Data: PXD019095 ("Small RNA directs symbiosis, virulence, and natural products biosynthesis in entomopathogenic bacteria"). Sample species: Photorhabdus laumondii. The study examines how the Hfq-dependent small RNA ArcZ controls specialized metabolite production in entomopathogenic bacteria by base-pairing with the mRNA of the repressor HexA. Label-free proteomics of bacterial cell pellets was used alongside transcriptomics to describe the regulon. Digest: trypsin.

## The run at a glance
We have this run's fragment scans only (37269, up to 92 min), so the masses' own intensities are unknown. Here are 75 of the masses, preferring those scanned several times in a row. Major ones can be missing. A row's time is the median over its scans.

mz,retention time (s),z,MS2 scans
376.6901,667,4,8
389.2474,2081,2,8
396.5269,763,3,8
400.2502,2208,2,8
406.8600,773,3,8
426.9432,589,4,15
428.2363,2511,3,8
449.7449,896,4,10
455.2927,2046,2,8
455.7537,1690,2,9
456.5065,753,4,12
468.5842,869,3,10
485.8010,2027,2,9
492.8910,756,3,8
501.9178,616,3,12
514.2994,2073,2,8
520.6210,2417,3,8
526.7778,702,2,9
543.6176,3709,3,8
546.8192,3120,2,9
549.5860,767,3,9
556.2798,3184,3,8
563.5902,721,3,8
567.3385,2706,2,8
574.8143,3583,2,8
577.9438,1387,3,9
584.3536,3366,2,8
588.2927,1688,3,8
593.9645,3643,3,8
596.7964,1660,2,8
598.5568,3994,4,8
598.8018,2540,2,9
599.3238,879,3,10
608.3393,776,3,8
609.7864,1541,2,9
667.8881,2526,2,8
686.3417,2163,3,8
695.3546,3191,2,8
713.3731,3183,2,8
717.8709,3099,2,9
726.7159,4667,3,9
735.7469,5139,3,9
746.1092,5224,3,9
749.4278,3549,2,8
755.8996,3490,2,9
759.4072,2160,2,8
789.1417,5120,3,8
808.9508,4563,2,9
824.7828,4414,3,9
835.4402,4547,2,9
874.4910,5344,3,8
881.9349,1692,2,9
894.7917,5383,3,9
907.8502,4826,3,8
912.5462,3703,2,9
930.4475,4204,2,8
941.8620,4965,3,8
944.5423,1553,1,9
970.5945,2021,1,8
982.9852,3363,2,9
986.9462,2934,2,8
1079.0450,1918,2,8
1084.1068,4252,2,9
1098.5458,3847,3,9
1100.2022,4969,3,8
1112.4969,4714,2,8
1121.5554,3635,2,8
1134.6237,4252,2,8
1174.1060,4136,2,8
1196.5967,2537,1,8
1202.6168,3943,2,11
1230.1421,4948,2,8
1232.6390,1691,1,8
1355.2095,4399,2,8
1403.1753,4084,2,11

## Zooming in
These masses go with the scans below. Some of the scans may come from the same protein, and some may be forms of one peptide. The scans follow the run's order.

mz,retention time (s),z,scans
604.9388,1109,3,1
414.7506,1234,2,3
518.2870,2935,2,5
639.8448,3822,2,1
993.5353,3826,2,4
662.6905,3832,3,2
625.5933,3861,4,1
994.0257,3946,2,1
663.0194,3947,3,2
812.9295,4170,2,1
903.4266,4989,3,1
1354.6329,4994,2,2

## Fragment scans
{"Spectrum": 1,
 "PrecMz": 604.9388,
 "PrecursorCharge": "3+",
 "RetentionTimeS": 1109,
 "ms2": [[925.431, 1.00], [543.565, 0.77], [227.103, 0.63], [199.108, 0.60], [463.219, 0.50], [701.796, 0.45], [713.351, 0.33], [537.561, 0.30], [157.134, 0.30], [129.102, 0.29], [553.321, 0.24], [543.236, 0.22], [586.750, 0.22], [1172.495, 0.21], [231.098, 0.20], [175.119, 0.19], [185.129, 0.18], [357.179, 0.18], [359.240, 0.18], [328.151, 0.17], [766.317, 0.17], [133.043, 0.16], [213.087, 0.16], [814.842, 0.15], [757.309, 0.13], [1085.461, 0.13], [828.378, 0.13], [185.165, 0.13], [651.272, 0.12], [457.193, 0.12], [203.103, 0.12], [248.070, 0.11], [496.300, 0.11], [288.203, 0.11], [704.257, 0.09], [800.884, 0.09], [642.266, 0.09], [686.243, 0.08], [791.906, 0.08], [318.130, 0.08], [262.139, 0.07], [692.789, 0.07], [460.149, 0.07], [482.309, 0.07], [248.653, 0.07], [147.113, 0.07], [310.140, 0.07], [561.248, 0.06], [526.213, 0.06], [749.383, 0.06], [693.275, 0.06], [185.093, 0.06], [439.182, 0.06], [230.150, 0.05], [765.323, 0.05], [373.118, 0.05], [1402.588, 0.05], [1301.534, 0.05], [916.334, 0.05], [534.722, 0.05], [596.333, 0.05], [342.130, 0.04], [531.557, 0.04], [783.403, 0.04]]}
Assigned peaks:
* 175.12 = y1
* 288.20 = y2
* 359.24 = y3
* 496.30 = y4
* 248.65 = y4^2+
* 553.32 = y5
* 713.35 = y6
* 357.18 = y6^2+
* 828.38 = y7
* 925.43 = y8
* 463.22 = y8^2+
* 1085.46 = y9
* 543.24 = y9^2+
* 1172.50 = y10
* 586.75 = y10^2+
* 1301.53 = y11
* 651.27 = y11^2+
* 1402.59 = y12
* 701.80 = y12^2+
* 766.32 = y13^2+
* 814.84 = y14^2+
* 543.57 = y14^3+
* 185.13 = b2
* 534.72 = y9-NH3^2+
* 642.27 = y11-H2O^2+
* 692.79 = y12-H2O^2+
* 757.31 = y13-H2O^2+
* 157.13 = a2
* 185.09 = internal-PD-CO
* 199.11 = internal-PE-CO
* 203.10 = internal-ET-CO
* 213.09 = internal-PD
* 227.10 = internal-PE
* 231.10 = internal-ET
* 248.07 = internal-SC[+57.0215]
* 310.14 = internal-PET-H2O
* 318.13 = internal-TES
* 328.15 = internal-PET
* 373.12 = internal-C[+57.0215]PD
* 457.19 = internal-PETE
* 460.15 = internal-SC[+57.0215]PD
* 704.26 = internal-PETESC[+57.0215]
* 133.04 = imm C(cam)
Call: LAPETESC[+57.0215]PDC[+57.0215]GHALR (99%)

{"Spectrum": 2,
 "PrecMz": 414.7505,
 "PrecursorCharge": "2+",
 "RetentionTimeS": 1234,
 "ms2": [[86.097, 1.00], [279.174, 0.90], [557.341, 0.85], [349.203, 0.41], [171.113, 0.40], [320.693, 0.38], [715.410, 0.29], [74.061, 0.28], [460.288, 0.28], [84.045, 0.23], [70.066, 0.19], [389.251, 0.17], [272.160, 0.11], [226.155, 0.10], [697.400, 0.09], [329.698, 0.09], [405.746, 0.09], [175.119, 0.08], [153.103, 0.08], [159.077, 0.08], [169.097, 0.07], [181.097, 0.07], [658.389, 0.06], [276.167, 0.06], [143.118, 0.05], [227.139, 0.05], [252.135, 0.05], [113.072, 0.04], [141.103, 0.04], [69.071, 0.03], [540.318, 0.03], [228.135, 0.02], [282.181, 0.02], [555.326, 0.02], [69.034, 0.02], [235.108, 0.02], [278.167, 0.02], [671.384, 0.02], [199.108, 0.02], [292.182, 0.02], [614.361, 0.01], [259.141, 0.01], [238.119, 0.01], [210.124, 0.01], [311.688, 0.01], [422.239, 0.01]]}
Assigned peaks:
* 175.12 = y1
* 276.17 = y2
* 389.25 = y3
* 460.29 = y4
* 557.34 = y5
* 279.17 = y5^2+
* 658.39 = y6
* 329.70 = y6^2+
* 715.41 = y7
* 171.11 = b2
* 272.16 = b3
* 259.14 = y2-NH3
* 540.32 = y5-NH3
* 320.69 = y6-H2O^2+
* 697.40 = y7-H2O
* 349.20 = y7-H2O^2+
* 153.10 = b2-H2O
* 422.24 = b5-H2O
* 143.12 = a2
* 405.75 = p-H2O^2+
* 141.10 = internal-PA-CO
* 159.08 = internal-GT
* 169.10 = internal-PA
* 181.10 = internal-TP-H2O
* 199.11 = internal-TP
* 282.18 = internal-PAI
* 70.07 = imm P
* 74.06 = imm T
* 86.10 = imm L/I
Call: IGTPAITR (99%)

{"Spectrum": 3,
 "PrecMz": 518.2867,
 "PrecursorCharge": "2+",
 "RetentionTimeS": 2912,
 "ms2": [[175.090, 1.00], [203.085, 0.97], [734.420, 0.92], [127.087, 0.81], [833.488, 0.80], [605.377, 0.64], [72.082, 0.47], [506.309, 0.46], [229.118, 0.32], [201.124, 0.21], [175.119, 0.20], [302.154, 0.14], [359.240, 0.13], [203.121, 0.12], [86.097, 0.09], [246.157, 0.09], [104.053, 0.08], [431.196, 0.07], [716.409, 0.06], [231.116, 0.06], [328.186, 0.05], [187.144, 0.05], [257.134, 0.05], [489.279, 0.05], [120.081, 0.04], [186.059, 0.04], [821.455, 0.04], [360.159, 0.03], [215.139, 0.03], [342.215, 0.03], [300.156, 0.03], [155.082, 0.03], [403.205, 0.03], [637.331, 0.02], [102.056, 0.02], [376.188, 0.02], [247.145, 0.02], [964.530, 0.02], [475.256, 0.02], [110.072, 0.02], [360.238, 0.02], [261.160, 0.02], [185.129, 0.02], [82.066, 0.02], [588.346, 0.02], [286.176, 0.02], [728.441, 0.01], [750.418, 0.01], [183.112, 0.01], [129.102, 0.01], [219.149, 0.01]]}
Assigned peaks:
* 175.12 = y1
* 246.16 = y2
* 359.24 = y3
* 506.31 = y4
* 605.38 = y5
* 734.42 = y6
* 833.49 = y7
* 964.53 = y8
* 203.09 = b2
* 302.15 = b3
* 431.20 = b4
* 342.22 = y3-NH3
* 489.28 = y4-NH3
* 588.35 = y5-NH3
* 716.41 = y6-H2O
* 175.09 = a2
* 403.21 = a4
* 185.13 = internal-LA
* 201.12 = internal-VE-CO
* 203.12 = internal-MV-CO
* 219.15 = internal-VF-CO
* 229.12 = internal-VE
* 231.12 = internal-MV
* 247.15 = internal-VF
* 261.16 = internal-FL
* 328.19 = internal-VEV
* 360.16 = internal-MVE
* 376.19 = internal-EVF
* 475.26 = internal-VEVF
* 72.08 = imm V
* 86.10 = imm L/I
* 102.06 = imm E
* 104.05 = imm M
* 120.08 = imm F
* 360.24 = y3 M+1
Call: AMVEVFLAR (99%)
Apparently also in the isolation window: TLAITVFDR [z=2] - b2 215.14, b3 286.18, y5 637.33, y6 750.42, y7 821.46

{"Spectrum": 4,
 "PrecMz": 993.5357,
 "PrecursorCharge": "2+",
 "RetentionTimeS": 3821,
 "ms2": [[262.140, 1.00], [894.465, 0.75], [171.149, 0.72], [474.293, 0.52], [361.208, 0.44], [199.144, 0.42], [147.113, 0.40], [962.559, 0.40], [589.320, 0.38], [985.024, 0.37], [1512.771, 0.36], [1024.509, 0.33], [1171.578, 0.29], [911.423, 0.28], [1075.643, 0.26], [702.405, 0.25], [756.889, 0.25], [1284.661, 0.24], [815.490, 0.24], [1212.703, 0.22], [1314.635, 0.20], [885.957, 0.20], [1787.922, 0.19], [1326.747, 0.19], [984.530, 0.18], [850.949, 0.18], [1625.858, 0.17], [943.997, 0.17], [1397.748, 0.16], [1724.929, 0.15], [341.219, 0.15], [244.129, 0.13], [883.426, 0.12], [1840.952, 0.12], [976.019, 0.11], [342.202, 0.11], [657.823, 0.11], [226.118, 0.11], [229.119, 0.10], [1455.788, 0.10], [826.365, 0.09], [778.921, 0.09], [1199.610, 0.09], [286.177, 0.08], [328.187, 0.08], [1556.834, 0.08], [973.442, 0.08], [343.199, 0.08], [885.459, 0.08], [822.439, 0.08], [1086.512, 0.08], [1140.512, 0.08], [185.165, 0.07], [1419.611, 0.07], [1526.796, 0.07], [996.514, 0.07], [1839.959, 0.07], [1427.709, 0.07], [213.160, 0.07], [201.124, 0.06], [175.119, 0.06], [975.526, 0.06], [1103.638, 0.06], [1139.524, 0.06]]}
Assigned peaks:
* 147.11 = y1
* 262.14 = y2
* 361.21 = y3
* 474.29 = y4
* 589.32 = y5
* 702.41 = y6
* 815.49 = y7
* 962.56 = y8
* 1075.64 = y9
* 1212.70 = y10
* 1326.75 = y11
* 1455.79 = y12
* 1556.83 = y13
* 778.92 = y13^2+
* 822.44 = y14^2+
* 850.95 = y15^2+
* 1787.92 = y16
* 894.47 = y16^2+
* 944.00 = y17^2+
* 199.14 = b2
* 286.18 = b3
* 343.20 = b4
* 911.42 = b9
* 1024.51 = b10
* 1171.58 = b11
* 1284.66 = b12
* 1397.75 = b13
* 1512.77 = b14
* 756.89 = b14^2+
* 1625.86 = b15
* 1724.93 = b16
* 1839.96 = b17
* 244.13 = y2-H2O
* 885.46 = y16-H2O^2+
* 885.96 = y16-NH3^2+
* 171.15 = a2
* 883.43 = a9
* 996.51 = a10
* 984.53 = p-H2O^2+
* 985.02 = p-NH3^2+
* 185.17 = internal-LV-CO
* 201.12 = internal-LD-CO
* 213.16 = internal-LV
* 229.12 = internal-LD
* 328.19 = internal-DLV
* 342.20 = internal-LLD
* 1840.95 = b17 M+1
Call: VVSGSTENHLFLLDLVDK (99%)

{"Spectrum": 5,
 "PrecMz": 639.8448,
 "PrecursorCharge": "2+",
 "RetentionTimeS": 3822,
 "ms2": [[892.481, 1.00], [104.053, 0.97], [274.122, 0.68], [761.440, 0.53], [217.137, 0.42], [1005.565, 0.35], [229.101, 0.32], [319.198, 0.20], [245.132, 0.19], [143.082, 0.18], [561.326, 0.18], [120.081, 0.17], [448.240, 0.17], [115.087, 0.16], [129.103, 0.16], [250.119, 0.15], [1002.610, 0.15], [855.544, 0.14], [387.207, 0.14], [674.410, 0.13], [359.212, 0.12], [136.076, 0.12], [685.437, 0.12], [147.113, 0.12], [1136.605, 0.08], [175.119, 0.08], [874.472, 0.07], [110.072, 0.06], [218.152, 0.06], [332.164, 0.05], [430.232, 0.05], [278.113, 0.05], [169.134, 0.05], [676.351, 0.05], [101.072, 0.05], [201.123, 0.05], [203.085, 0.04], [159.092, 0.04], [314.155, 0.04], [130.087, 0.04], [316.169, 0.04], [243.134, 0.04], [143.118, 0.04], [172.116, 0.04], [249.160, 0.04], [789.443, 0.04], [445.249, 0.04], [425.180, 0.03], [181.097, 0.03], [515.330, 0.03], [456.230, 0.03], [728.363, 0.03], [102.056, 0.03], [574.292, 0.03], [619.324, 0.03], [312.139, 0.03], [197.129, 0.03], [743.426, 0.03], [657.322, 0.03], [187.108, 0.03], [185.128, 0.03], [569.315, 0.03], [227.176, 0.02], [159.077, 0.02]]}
Assigned peaks:
* 147.11 = y1
* 218.15 = y2
* 319.20 = y3
* 448.24 = y4
* 561.33 = y5
* 674.41 = y6
* 761.44 = y7
* 892.48 = y8
* 1005.57 = y9
* 1136.61 = y10
* 143.08 = b2
* 274.12 = b3
* 387.21 = b4
* 129.10 = y1-H2O
* 130.09 = y1-NH3
* 201.12 = y2-NH3
* 430.23 = y4-H2O
* 743.43 = y7-H2O
* 874.47 = y8-H2O
* 115.09 = a2
* 359.21 = a4
* 203.09 = internal-AM
* 217.14 = internal-MI-CO
* 227.18 = internal-LL
* 243.13 = internal-LE
* 245.13 = internal-MI
* 314.16 = internal-IMS-H2O
* 316.17 = internal-AMI
* 332.16 = internal-IMS
* 445.25 = internal-IMSL
* 102.06 = imm E
* 104.05 = imm M
Call: AAMIMSLLETAK (99%)

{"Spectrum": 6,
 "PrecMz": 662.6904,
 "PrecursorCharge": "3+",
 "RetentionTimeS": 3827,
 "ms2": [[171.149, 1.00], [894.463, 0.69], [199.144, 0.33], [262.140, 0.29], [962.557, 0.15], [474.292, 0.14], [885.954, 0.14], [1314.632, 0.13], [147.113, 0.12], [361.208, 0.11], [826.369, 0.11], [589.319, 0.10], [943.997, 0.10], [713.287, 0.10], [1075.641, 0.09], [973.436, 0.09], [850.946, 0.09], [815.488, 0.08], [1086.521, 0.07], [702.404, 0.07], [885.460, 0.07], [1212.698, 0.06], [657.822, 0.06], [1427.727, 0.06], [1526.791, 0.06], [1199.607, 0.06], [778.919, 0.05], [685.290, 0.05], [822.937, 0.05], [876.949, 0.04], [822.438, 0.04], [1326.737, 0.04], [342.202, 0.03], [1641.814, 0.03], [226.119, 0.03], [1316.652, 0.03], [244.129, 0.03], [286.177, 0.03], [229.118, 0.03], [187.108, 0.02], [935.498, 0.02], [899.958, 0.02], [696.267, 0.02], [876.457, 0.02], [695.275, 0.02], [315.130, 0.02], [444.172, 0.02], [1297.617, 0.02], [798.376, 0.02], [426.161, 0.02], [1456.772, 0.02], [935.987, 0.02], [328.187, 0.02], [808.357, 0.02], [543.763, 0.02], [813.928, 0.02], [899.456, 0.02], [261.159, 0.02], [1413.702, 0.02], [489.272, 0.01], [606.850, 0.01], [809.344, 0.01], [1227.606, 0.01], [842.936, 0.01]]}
The same neutral mass as scan 4, at another charge and at about the same time. Recurring here: scan 4's y9, y10, y11, y13^2+, y14^2+, y15^2+, y16^2+ and y17^2+.
Assigned peaks:
* 147.11 = y1
* 262.14 = y2
* 361.21 = y3
* 474.29 = y4
* 589.32 = y5
* 702.40 = y6
* 815.49 = y7
* 962.56 = y8
* 1075.64 = y9
* 1212.70 = y10
* 606.85 = y10^2+
* 1326.74 = y11
* 778.92 = y13^2+
* 822.44 = y14^2+
* 850.95 = y15^2+
* 894.46 = y16^2+
* 944.00 = y17^2+
* 199.14 = b2
* 286.18 = b3
* 244.13 = y2-H2O
* 813.93 = y14-NH3^2+
* 885.46 = y16-H2O^2+
* 885.95 = y16-NH3^2+
* 171.15 = a2
* 187.11 = internal-VS
* 229.12 = internal-LD
* 261.16 = internal-LF
* 328.19 = internal-DLV
* 342.20 = internal-LLD
* 489.27 = internal-FLLD
* 822.94 = y14^2+ M+1
Call: VVSGSTENHLFLLDLVDK (99%)

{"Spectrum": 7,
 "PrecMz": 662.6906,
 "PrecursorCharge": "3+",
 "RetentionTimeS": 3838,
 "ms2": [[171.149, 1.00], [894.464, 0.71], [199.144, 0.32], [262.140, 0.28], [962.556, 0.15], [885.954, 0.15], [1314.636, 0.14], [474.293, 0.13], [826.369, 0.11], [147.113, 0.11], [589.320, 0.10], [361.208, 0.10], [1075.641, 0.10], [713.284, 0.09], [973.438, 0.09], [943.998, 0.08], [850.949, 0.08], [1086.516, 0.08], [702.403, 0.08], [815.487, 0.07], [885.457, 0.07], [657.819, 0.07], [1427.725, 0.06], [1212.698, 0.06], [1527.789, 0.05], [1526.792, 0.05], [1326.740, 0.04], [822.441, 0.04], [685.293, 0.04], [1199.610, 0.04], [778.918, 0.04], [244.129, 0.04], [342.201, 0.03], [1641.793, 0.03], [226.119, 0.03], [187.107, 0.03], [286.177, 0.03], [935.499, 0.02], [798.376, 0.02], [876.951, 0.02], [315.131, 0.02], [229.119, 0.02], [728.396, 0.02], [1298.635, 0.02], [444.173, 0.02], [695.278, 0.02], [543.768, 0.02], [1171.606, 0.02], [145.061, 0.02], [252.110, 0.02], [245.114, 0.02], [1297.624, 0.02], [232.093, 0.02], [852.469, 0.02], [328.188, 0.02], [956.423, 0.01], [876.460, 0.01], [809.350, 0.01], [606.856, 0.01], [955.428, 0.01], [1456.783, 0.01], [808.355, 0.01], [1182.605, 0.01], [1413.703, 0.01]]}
Same precursor as scan 6 and at about the same time. Shared peaks include that scan's y10, y10^2+, y11, y13^2+, y14^2+, y15^2+, y16^2+ and y17^2+.
Assigned peaks:
* 147.11 = y1
* 262.14 = y2
* 361.21 = y3
* 474.29 = y4
* 589.32 = y5
* 702.40 = y6
* 815.49 = y7
* 962.56 = y8
* 1075.64 = y9
* 1212.70 = y10
* 606.86 = y10^2+
* 1326.74 = y11
* 728.40 = y12^2+
* 778.92 = y13^2+
* 822.44 = y14^2+
* 850.95 = y15^2+
* 894.46 = y16^2+
* 944.00 = y17^2+
* 199.14 = b2
* 286.18 = b3
* 244.13 = y2-H2O
* 245.11 = y2-NH3
* 885.46 = y16-H2O^2+
* 885.95 = y16-NH3^2+
* 171.15 = a2
* 145.06 = internal-SG
* 187.11 = internal-VS
* 229.12 = internal-LD
* 232.09 = internal-SGS
* 252.11 = internal-NH
* 328.19 = internal-DLV
* 342.20 = internal-LLD
Call: VVSGSTENHLFLLDLVDK (99%)

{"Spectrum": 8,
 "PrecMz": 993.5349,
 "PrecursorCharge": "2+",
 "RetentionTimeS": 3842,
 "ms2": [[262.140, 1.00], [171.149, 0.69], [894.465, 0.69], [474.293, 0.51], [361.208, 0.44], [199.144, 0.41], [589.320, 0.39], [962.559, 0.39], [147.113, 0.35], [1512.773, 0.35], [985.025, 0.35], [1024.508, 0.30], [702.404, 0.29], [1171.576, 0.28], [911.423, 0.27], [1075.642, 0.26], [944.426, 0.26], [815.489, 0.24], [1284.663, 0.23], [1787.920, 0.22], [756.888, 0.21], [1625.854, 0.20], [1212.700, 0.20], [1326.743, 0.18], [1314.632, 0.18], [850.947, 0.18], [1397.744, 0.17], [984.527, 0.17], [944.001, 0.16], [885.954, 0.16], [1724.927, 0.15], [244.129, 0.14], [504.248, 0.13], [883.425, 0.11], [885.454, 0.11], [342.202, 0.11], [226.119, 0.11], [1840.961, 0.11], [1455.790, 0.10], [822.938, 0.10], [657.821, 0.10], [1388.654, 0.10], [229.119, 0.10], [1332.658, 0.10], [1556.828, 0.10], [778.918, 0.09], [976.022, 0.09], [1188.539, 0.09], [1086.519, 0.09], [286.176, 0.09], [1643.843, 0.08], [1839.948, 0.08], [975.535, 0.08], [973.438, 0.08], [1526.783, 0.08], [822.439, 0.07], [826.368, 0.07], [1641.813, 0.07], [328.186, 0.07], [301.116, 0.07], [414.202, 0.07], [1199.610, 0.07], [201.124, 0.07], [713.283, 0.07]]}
Same precursor as scan 4 and at about the same time. The peaks in common include scan 4's y12, y13, y13^2+, y14^2+, y15^2+, y16, y16^2+ and y17^2+.
Assigned peaks:
* 147.11 = y1
* 262.14 = y2
* 361.21 = y3
* 474.29 = y4
* 589.32 = y5
* 702.40 = y6
* 815.49 = y7
* 962.56 = y8
* 1075.64 = y9
* 1212.70 = y10
* 1326.74 = y11
* 1455.79 = y12
* 1556.83 = y13
* 778.92 = y13^2+
* 822.44 = y14^2+
* 850.95 = y15^2+
* 1787.92 = y16
* 894.47 = y16^2+
* 944.00 = y17^2+
* 199.14 = b2
* 286.18 = b3
* 911.42 = b9
* 1024.51 = b10
* 1171.58 = b11
* 1284.66 = b12
* 1397.74 = b13
* 1512.77 = b14
* 756.89 = b14^2+
* 1625.85 = b15
* 1724.93 = b16
* 1839.95 = b17
* 244.13 = y2-H2O
* 885.45 = y16-H2O^2+
* 885.95 = y16-NH3^2+
* 504.25 = b10-NH3^2+
* 171.15 = a2
* 883.43 = a9
* 984.53 = p-H2O^2+
* 985.03 = p-NH3^2+
* 201.12 = internal-LD-CO
* 229.12 = internal-LD
* 328.19 = internal-DLV
* 342.20 = internal-LLD
* 822.94 = y14^2+ M+1
* 1840.96 = b17 M+1
Call: VVSGSTENHLFLLDLVDK (99%)

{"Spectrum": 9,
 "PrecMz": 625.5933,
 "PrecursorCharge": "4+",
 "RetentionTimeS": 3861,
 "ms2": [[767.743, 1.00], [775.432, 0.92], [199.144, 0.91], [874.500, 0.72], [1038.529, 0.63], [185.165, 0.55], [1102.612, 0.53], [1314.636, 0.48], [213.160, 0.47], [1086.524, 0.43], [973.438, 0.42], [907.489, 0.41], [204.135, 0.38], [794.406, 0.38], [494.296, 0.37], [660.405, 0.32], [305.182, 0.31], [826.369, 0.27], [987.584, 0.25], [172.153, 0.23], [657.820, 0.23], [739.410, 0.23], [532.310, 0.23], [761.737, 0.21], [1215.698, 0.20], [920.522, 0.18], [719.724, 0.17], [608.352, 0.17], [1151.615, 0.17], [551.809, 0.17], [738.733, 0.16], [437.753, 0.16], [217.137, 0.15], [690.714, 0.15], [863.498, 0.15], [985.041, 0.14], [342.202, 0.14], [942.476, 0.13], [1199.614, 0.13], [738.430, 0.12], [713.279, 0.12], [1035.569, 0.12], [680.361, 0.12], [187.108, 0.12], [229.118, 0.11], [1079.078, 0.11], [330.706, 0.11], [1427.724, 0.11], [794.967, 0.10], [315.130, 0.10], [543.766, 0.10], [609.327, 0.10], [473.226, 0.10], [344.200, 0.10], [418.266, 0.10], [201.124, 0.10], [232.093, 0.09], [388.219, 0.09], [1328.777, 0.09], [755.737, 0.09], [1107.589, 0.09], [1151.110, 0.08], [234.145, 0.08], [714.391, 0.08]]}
Relative to scan 4, this peptide measures about 513.29 Da heavier. Recurring here: that scan's b2. Moved by the same mass: that scan's y1 to 660.41 (y6 here), y2 to 775.43 (y7 here), y3 to 874.50 (y8 here), y4 to 987.58 (y9 here), y5 to 1102.61 (y10 here).
Assigned peaks:
* 204.14 = y2
* 305.18 = y3
* 418.27 = y4
* 532.31 = y5
* 660.41 = y6
* 330.71 = y6^2+
* 775.43 = y7
* 388.22 = y7^2+
* 874.50 = y8
* 437.75 = y8^2+
* 987.58 = y9
* 494.30 = y9^2+
* 1102.61 = y10
* 551.81 = y10^2+
* 1215.70 = y11
* 608.35 = y11^2+
* 1328.78 = y12
* 738.43 = y13^2+
* 794.97 = y14^2+
* 863.50 = y15^2+
* 920.52 = y16^2+
* 985.04 = y17^2+
* 1035.57 = y18^2+
* 690.71 = y18^3+
* 1079.08 = y19^2+
* 719.72 = y19^3+
* 1107.59 = y20^2+
* 738.73 = y20^3+
* 1151.11 = y21^2+
* 767.74 = y21^3+
* 199.14 = b2
* 187.11 = y2-NH3
* 201.12 = y4-NH3^2+
* 229.12 = internal-LD
* 232.09 = internal-SGS
* 342.20 = internal-LLD
Call: VVSGSTENHLFLLDLVDKNITGK (99%)
Apparently also in the isolation window: VLMLNAFLDSK [z=2] - b2 213.16, y2 234.15, b3 344.20, y5 609.33, y6 680.36, y7 794.41, y8 907.49, y9 1038.53, y10 1151.62

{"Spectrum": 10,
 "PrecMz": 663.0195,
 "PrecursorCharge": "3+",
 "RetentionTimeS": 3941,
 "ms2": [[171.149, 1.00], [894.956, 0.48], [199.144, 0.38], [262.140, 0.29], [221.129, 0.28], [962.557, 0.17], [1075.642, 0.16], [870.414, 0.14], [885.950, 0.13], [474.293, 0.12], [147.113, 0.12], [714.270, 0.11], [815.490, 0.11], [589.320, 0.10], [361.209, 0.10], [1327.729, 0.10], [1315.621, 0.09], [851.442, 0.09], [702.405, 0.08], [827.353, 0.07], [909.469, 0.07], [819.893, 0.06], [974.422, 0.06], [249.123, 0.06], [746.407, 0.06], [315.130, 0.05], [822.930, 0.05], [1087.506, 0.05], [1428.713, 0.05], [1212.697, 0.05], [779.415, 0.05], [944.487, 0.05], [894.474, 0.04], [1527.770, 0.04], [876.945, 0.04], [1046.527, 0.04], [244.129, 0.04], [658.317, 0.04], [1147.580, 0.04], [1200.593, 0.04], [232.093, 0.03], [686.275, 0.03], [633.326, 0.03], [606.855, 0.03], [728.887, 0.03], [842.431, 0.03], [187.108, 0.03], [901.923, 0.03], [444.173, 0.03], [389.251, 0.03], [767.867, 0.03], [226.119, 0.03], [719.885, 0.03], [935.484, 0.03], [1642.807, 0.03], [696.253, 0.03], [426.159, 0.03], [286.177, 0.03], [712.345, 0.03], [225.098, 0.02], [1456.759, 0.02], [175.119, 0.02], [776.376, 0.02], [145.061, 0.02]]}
Relative to scan 4, this peptide measures about 0.98 Da heavier. Recurring here: that scan's y3, y4, y5, y6, y7, y8, y9 and y10. Shifted by that mass, divided by the ion's charge: scan 4's y11 to 1327.73, y12 to 1456.76, y13^2+ to 779.42, y14^2+ to 822.93, y15^2+ to 851.44.
Assigned peaks:
* 147.11 = y1
* 262.14 = y2
* 361.21 = y3
* 474.29 = y4
* 589.32 = y5
* 702.41 = y6
* 815.49 = y7
* 962.56 = y8
* 1075.64 = y9
* 1212.70 = y10
* 606.86 = y10^2+
* 1327.73 = y11
* 1456.76 = y12
* 728.89 = y12^2+
* 779.42 = y13^2+
* 822.93 = y14^2+
* 851.44 = y15^2+
* 894.96 = y16^2+
* 944.49 = y17^2+
* 199.14 = b2
* 286.18 = b3
* 244.13 = y2-H2O
* 719.89 = y12-H2O^2+
* 842.43 = y15-H2O^2+
* 885.95 = y16-H2O^2+
* 935.48 = y17-H2O^2+
* 171.15 = a2
* 145.06 = internal-SG
* 187.11 = internal-VS
* 232.09 = internal-SGS
Call: VVSGSTEN[+0.9840]HLFLLDLVDK (99%)

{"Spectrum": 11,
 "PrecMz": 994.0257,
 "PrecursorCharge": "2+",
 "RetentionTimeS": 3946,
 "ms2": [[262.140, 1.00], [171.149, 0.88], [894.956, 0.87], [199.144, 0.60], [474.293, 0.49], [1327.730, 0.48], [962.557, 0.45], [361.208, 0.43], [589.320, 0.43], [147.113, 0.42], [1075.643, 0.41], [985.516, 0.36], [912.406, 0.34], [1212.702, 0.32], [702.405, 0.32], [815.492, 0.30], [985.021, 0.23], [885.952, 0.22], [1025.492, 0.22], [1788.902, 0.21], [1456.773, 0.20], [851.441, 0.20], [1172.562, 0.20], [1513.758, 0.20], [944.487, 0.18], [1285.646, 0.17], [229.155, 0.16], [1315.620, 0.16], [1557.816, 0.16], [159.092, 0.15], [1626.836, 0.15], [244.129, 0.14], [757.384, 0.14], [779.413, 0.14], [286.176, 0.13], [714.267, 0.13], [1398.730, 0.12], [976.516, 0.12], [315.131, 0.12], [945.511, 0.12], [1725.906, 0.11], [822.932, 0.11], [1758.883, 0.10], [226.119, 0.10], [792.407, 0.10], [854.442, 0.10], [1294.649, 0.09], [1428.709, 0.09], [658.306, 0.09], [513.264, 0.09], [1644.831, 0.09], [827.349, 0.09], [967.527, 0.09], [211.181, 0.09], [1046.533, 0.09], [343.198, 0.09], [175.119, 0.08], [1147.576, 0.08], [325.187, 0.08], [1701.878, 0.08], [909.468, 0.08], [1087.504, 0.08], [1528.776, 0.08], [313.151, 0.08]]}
Same neutral mass as scan 10, in a different charge state and at about the same time. The peaks in common include scan 10's y10, y11, y12, y13^2+, y14^2+, y15^2+, y16^2+ and y17^2+.
Assigned peaks:
* 147.11 = y1
* 262.14 = y2
* 361.21 = y3
* 474.29 = y4
* 589.32 = y5
* 702.41 = y6
* 815.49 = y7
* 962.56 = y8
* 1075.64 = y9
* 1212.70 = y10
* 1327.73 = y11
* 1456.77 = y12
* 1557.82 = y13
* 779.41 = y13^2+
* 822.93 = y14^2+
* 1701.88 = y15
* 851.44 = y15^2+
* 1788.90 = y16
* 894.96 = y16^2+
* 944.49 = y17^2+
* 199.14 = b2
* 286.18 = b3
* 343.20 = b4
* 912.41 = b9
* 1025.49 = b10
* 1172.56 = b11
* 1285.65 = b12
* 1398.73 = b13
* 1513.76 = b14
* 757.38 = b14^2+
* 1626.84 = b15
* 1725.91 = b16
* 244.13 = y2-H2O
* 885.95 = y16-H2O^2+
* 325.19 = b4-H2O
* 171.15 = a2
* 985.02 = p-H2O^2+
* 985.52 = p-NH3^2+
Call: VVSGSTEN[+0.9840]HLFLLDLVDK (99%)

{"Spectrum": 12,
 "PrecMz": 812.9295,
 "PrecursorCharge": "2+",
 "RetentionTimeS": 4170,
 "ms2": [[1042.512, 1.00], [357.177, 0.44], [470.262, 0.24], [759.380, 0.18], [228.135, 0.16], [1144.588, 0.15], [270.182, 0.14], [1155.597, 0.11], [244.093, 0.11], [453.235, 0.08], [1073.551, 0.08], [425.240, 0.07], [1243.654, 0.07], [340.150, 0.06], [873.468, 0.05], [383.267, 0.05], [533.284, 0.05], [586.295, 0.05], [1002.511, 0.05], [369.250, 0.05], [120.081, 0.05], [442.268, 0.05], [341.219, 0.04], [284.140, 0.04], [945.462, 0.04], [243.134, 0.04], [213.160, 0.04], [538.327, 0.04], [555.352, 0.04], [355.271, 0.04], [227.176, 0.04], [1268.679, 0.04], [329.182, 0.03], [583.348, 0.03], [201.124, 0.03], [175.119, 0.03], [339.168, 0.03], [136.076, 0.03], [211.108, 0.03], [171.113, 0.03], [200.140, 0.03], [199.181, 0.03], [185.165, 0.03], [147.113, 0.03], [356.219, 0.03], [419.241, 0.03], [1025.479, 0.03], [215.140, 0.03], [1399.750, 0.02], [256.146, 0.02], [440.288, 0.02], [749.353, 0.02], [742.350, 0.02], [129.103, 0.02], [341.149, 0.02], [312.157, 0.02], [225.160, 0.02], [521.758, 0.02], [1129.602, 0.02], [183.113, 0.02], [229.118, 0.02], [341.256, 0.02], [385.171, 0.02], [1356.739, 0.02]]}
Assigned peaks:
* 175.12 = y1
* 419.24 = y3
* 533.28 = y4
* 759.38 = y6
* 945.46 = y7
* 1042.51 = y8
* 521.76 = y8^2+
* 1155.60 = y9
* 1268.68 = y10
* 228.14 = b2
* 357.18 = b3
* 470.26 = b4
* 583.35 = b5
* 742.35 = y6-NH3
* 1025.48 = y8-NH3
* 211.11 = b2-NH3
* 339.17 = b3-H2O
* 340.15 = b3-NH3
* 453.24 = b4-NH3
* 200.14 = a2
* 329.18 = a3
* 442.27 = a4
* 555.35 = a5
* 199.18 = internal-LL-CO
* 215.14 = internal-EL-CO
* 227.18 = internal-LL
* 243.13 = internal-EL
* 244.09 = internal-NE
* 256.15 = internal-PW-CO
* 284.14 = internal-PW
* 341.15 = internal-PEN
* 356.22 = internal-ELL
* 120.08 = imm F
Call: LNELLPWPENPFR (99%)
Apparently also in the isolation window: IGVLVAAEGANEELIK [z=2] - y1 147.11, b2 171.11, b3 270.18, b4 383.27, y8 873.47, y9 1002.51, y10 1073.55, y11 1144.59, y12 1243.65, y13 1356.74

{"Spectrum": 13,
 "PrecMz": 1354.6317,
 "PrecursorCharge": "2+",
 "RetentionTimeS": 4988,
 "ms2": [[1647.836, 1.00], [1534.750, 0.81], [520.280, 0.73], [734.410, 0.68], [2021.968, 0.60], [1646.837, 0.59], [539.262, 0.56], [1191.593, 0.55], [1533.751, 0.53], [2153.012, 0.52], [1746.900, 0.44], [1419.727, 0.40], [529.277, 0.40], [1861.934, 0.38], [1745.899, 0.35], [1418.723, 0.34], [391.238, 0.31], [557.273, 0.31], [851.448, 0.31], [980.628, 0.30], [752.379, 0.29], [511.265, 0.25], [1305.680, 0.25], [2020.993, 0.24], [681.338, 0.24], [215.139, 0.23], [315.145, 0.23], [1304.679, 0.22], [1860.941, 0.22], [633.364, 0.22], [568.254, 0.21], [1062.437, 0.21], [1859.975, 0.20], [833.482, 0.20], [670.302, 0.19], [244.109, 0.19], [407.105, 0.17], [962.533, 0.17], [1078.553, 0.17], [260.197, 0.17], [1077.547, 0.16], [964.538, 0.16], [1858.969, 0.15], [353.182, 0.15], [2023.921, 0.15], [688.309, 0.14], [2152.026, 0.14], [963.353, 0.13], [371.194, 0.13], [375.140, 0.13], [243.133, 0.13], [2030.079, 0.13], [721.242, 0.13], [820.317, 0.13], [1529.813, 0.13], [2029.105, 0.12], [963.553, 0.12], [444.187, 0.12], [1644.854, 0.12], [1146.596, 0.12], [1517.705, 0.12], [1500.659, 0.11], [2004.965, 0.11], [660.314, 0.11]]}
Assigned peaks:
* 260.20 = y2
* 391.24 = y3
* 520.28 = y4
* 633.36 = y5
* 734.41 = y6
* 833.48 = y7
* 962.53 = y8
* 1077.55 = y9
* 1191.59 = y10
* 1304.68 = y11
* 1418.72 = y12
* 1533.75 = y13
* 1646.84 = y14
* 1745.90 = y15
* 1860.94 = y16
* 2152.03 = y18
* 243.13 = b2
* 371.19 = b4
* 557.27 = b5
* 688.31 = b6
* 1062.44 = b9
* 353.18 = b4-H2O
* 539.26 = b5-H2O
* 670.30 = b6-H2O
* 1500.66 = b13-NH3
* 215.14 = a2
* 529.28 = a5
* 660.31 = a6
* 244.11 = internal-GW
* 315.15 = internal-AGW
* 375.14 = internal-C[+57.0215]DV
* 407.11 = internal-MC[+57.0215]D
* 1078.55 = y9 M+1
* 1305.68 = y11 M+1
* 1419.73 = y12 M+1
* 1534.75 = y13 M+1
* 1647.84 = y14 M+1
* 1746.90 = y15 M+1
* 1861.93 = y16 M+1
Call: ELAGWMC[+57.0215]DVLDNINDEVTIEMIK (99%)

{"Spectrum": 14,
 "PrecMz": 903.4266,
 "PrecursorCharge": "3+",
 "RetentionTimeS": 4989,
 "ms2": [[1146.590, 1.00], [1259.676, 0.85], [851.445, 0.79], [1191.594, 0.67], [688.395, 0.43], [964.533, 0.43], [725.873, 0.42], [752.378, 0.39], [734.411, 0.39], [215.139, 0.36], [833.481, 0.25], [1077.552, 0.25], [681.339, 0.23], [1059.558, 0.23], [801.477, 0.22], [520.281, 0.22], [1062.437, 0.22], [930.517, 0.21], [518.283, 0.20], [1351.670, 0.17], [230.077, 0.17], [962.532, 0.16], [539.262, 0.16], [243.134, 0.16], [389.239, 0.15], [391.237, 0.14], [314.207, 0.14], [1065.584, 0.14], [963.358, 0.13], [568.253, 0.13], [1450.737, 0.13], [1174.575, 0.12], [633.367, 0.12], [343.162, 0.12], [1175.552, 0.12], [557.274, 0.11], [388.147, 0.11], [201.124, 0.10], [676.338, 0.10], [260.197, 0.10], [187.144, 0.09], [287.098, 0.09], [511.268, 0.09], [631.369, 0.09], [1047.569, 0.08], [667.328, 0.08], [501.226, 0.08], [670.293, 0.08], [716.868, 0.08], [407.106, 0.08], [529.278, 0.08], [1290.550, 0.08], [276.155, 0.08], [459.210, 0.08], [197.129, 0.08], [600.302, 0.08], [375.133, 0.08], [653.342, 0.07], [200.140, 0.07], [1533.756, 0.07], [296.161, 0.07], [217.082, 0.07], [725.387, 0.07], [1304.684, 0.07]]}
Same neutral mass as scan 13, at another charge and at about the same time. The peaks in common include scan 13's y5, y6, y7, y8, y9, y10, y11 and y13.
Assigned peaks:
* 260.20 = y2
* 391.24 = y3
* 520.28 = y4
* 633.37 = y5
* 734.41 = y6
* 833.48 = y7
* 962.53 = y8
* 1077.55 = y9
* 1191.59 = y10
* 1304.68 = y11
* 1533.76 = y13
* 243.13 = b2
* 557.27 = b5
* 963.36 = b8
* 1062.44 = b9
* 1290.55 = b11
* 1174.58 = y10-NH3
* 296.16 = b3-H2O
* 215.14 = a2
* 529.28 = a5
* 314.21 = internal-VTI
* 343.16 = internal-LDN
* 375.13 = internal-C[+57.0215]DV
* 407.11 = internal-MC[+57.0215]D
Call: ELAGWMC[+57.0215]DVLDNINDEVTIEMIK (99%)

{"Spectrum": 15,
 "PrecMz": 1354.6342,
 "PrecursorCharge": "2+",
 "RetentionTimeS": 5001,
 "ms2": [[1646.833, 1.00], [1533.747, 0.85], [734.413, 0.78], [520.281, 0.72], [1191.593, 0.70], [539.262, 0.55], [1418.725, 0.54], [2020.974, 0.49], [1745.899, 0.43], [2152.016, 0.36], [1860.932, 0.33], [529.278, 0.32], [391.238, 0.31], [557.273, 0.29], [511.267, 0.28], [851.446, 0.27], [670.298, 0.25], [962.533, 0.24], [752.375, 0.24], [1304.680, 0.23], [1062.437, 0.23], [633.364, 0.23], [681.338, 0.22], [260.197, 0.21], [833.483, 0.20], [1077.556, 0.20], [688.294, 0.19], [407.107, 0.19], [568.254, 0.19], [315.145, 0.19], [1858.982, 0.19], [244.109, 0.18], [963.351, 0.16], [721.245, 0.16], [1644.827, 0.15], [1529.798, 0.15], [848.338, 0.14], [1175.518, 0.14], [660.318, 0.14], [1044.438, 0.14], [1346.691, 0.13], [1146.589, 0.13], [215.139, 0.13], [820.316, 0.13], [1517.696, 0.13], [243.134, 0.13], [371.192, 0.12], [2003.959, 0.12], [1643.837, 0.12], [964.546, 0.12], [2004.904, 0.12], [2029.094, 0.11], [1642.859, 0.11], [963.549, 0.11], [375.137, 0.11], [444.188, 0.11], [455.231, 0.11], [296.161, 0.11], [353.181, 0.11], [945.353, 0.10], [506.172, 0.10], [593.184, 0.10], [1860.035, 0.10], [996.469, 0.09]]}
Same neutral mass as scan 14, at another charge and at about the same time. The peaks in common include that scan's y5, y6, y7, y8, y9, y10, y11 and y13.
Assigned peaks:
* 260.20 = y2
* 391.24 = y3
* 520.28 = y4
* 633.36 = y5
* 734.41 = y6
* 833.48 = y7
* 962.53 = y8
* 1077.56 = y9
* 1191.59 = y10
* 1304.68 = y11
* 1418.73 = y12
* 1533.75 = y13
* 1646.83 = y14
* 1745.90 = y15
* 1860.93 = y16
* 2020.97 = y17
* 2152.02 = y18
* 243.13 = b2
* 371.19 = b4
* 557.27 = b5
* 848.34 = b7
* 1062.44 = b9
* 1175.52 = b10
* 1517.70 = b13
* 296.16 = b3-H2O
* 353.18 = b4-H2O
* 539.26 = b5-H2O
* 670.30 = b6-H2O
* 945.35 = b8-H2O
* 1044.44 = b9-H2O
* 215.14 = a2
* 529.28 = a5
* 244.11 = internal-GW
* 315.15 = internal-AGW
* 375.14 = internal-C[+57.0215]DV
* 407.11 = internal-MC[+57.0215]D
* 506.17 = internal-MC[+57.0215]DV
* 593.18 = internal-WMC[+57.0215]D
* 963.55 = y8 M+1
* 964.55 = y8 M+2
Call: ELAGWMC[+57.0215]DVLDNINDEVTIEMIK (99%)

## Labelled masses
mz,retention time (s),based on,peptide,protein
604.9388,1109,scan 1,LAPETESC[+57.0215]PDC[+57.0215]GHALR,IS66-like element ISPlu20 family transposase (A0A6L9JR16)
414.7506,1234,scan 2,IGTPAITR,glyA
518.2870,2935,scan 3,AMVEVFLAR,glyA
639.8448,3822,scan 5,AAMIMSLLETAK,IS66-like element ISPlu20 family transposase (A0A6L9JR16)
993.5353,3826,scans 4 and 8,VVSGSTENHLFLLDLVDK,glyA
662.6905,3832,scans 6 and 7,VVSGSTENHLFLLDLVDK,glyA
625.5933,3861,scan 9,VVSGSTENHLFLLDLVDKNITGK,glyA
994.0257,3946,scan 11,VVSGSTEN[+0.9840]HLFLLDLVDK,glyA
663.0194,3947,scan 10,VVSGSTEN[+0.9840]HLFLLDLVDK,glyA
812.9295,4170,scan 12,LNELLPWPENPFR,IS66-like element ISPlu20 family transposase (A0A6L9JR16)
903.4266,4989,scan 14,ELAGWMC[+57.0215]DVLDNINDEVTIEMIK,glyA
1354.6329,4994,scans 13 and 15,ELAGWMC[+57.0215]DVLDNINDEVTIEMIK,glyA

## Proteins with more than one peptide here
- Scans 1, 5 and 12: 3 peptides of IS66-like element ISPlu20 family transposase (GPY51_24285, A0A6L9JR16). These scans cover residues 106-121, 453-464 and 489-501 of its 501 residues.
- Scans 2, 3, 4, 6, 7, 8, 9, 10, 11, 13, 14 and 15: 5 peptides of Serine hydroxymethyltransferase (glyA, Q7N216). These scans cover residues 297-305, 309-331, 364-371 and 381-403 of its 417 residues.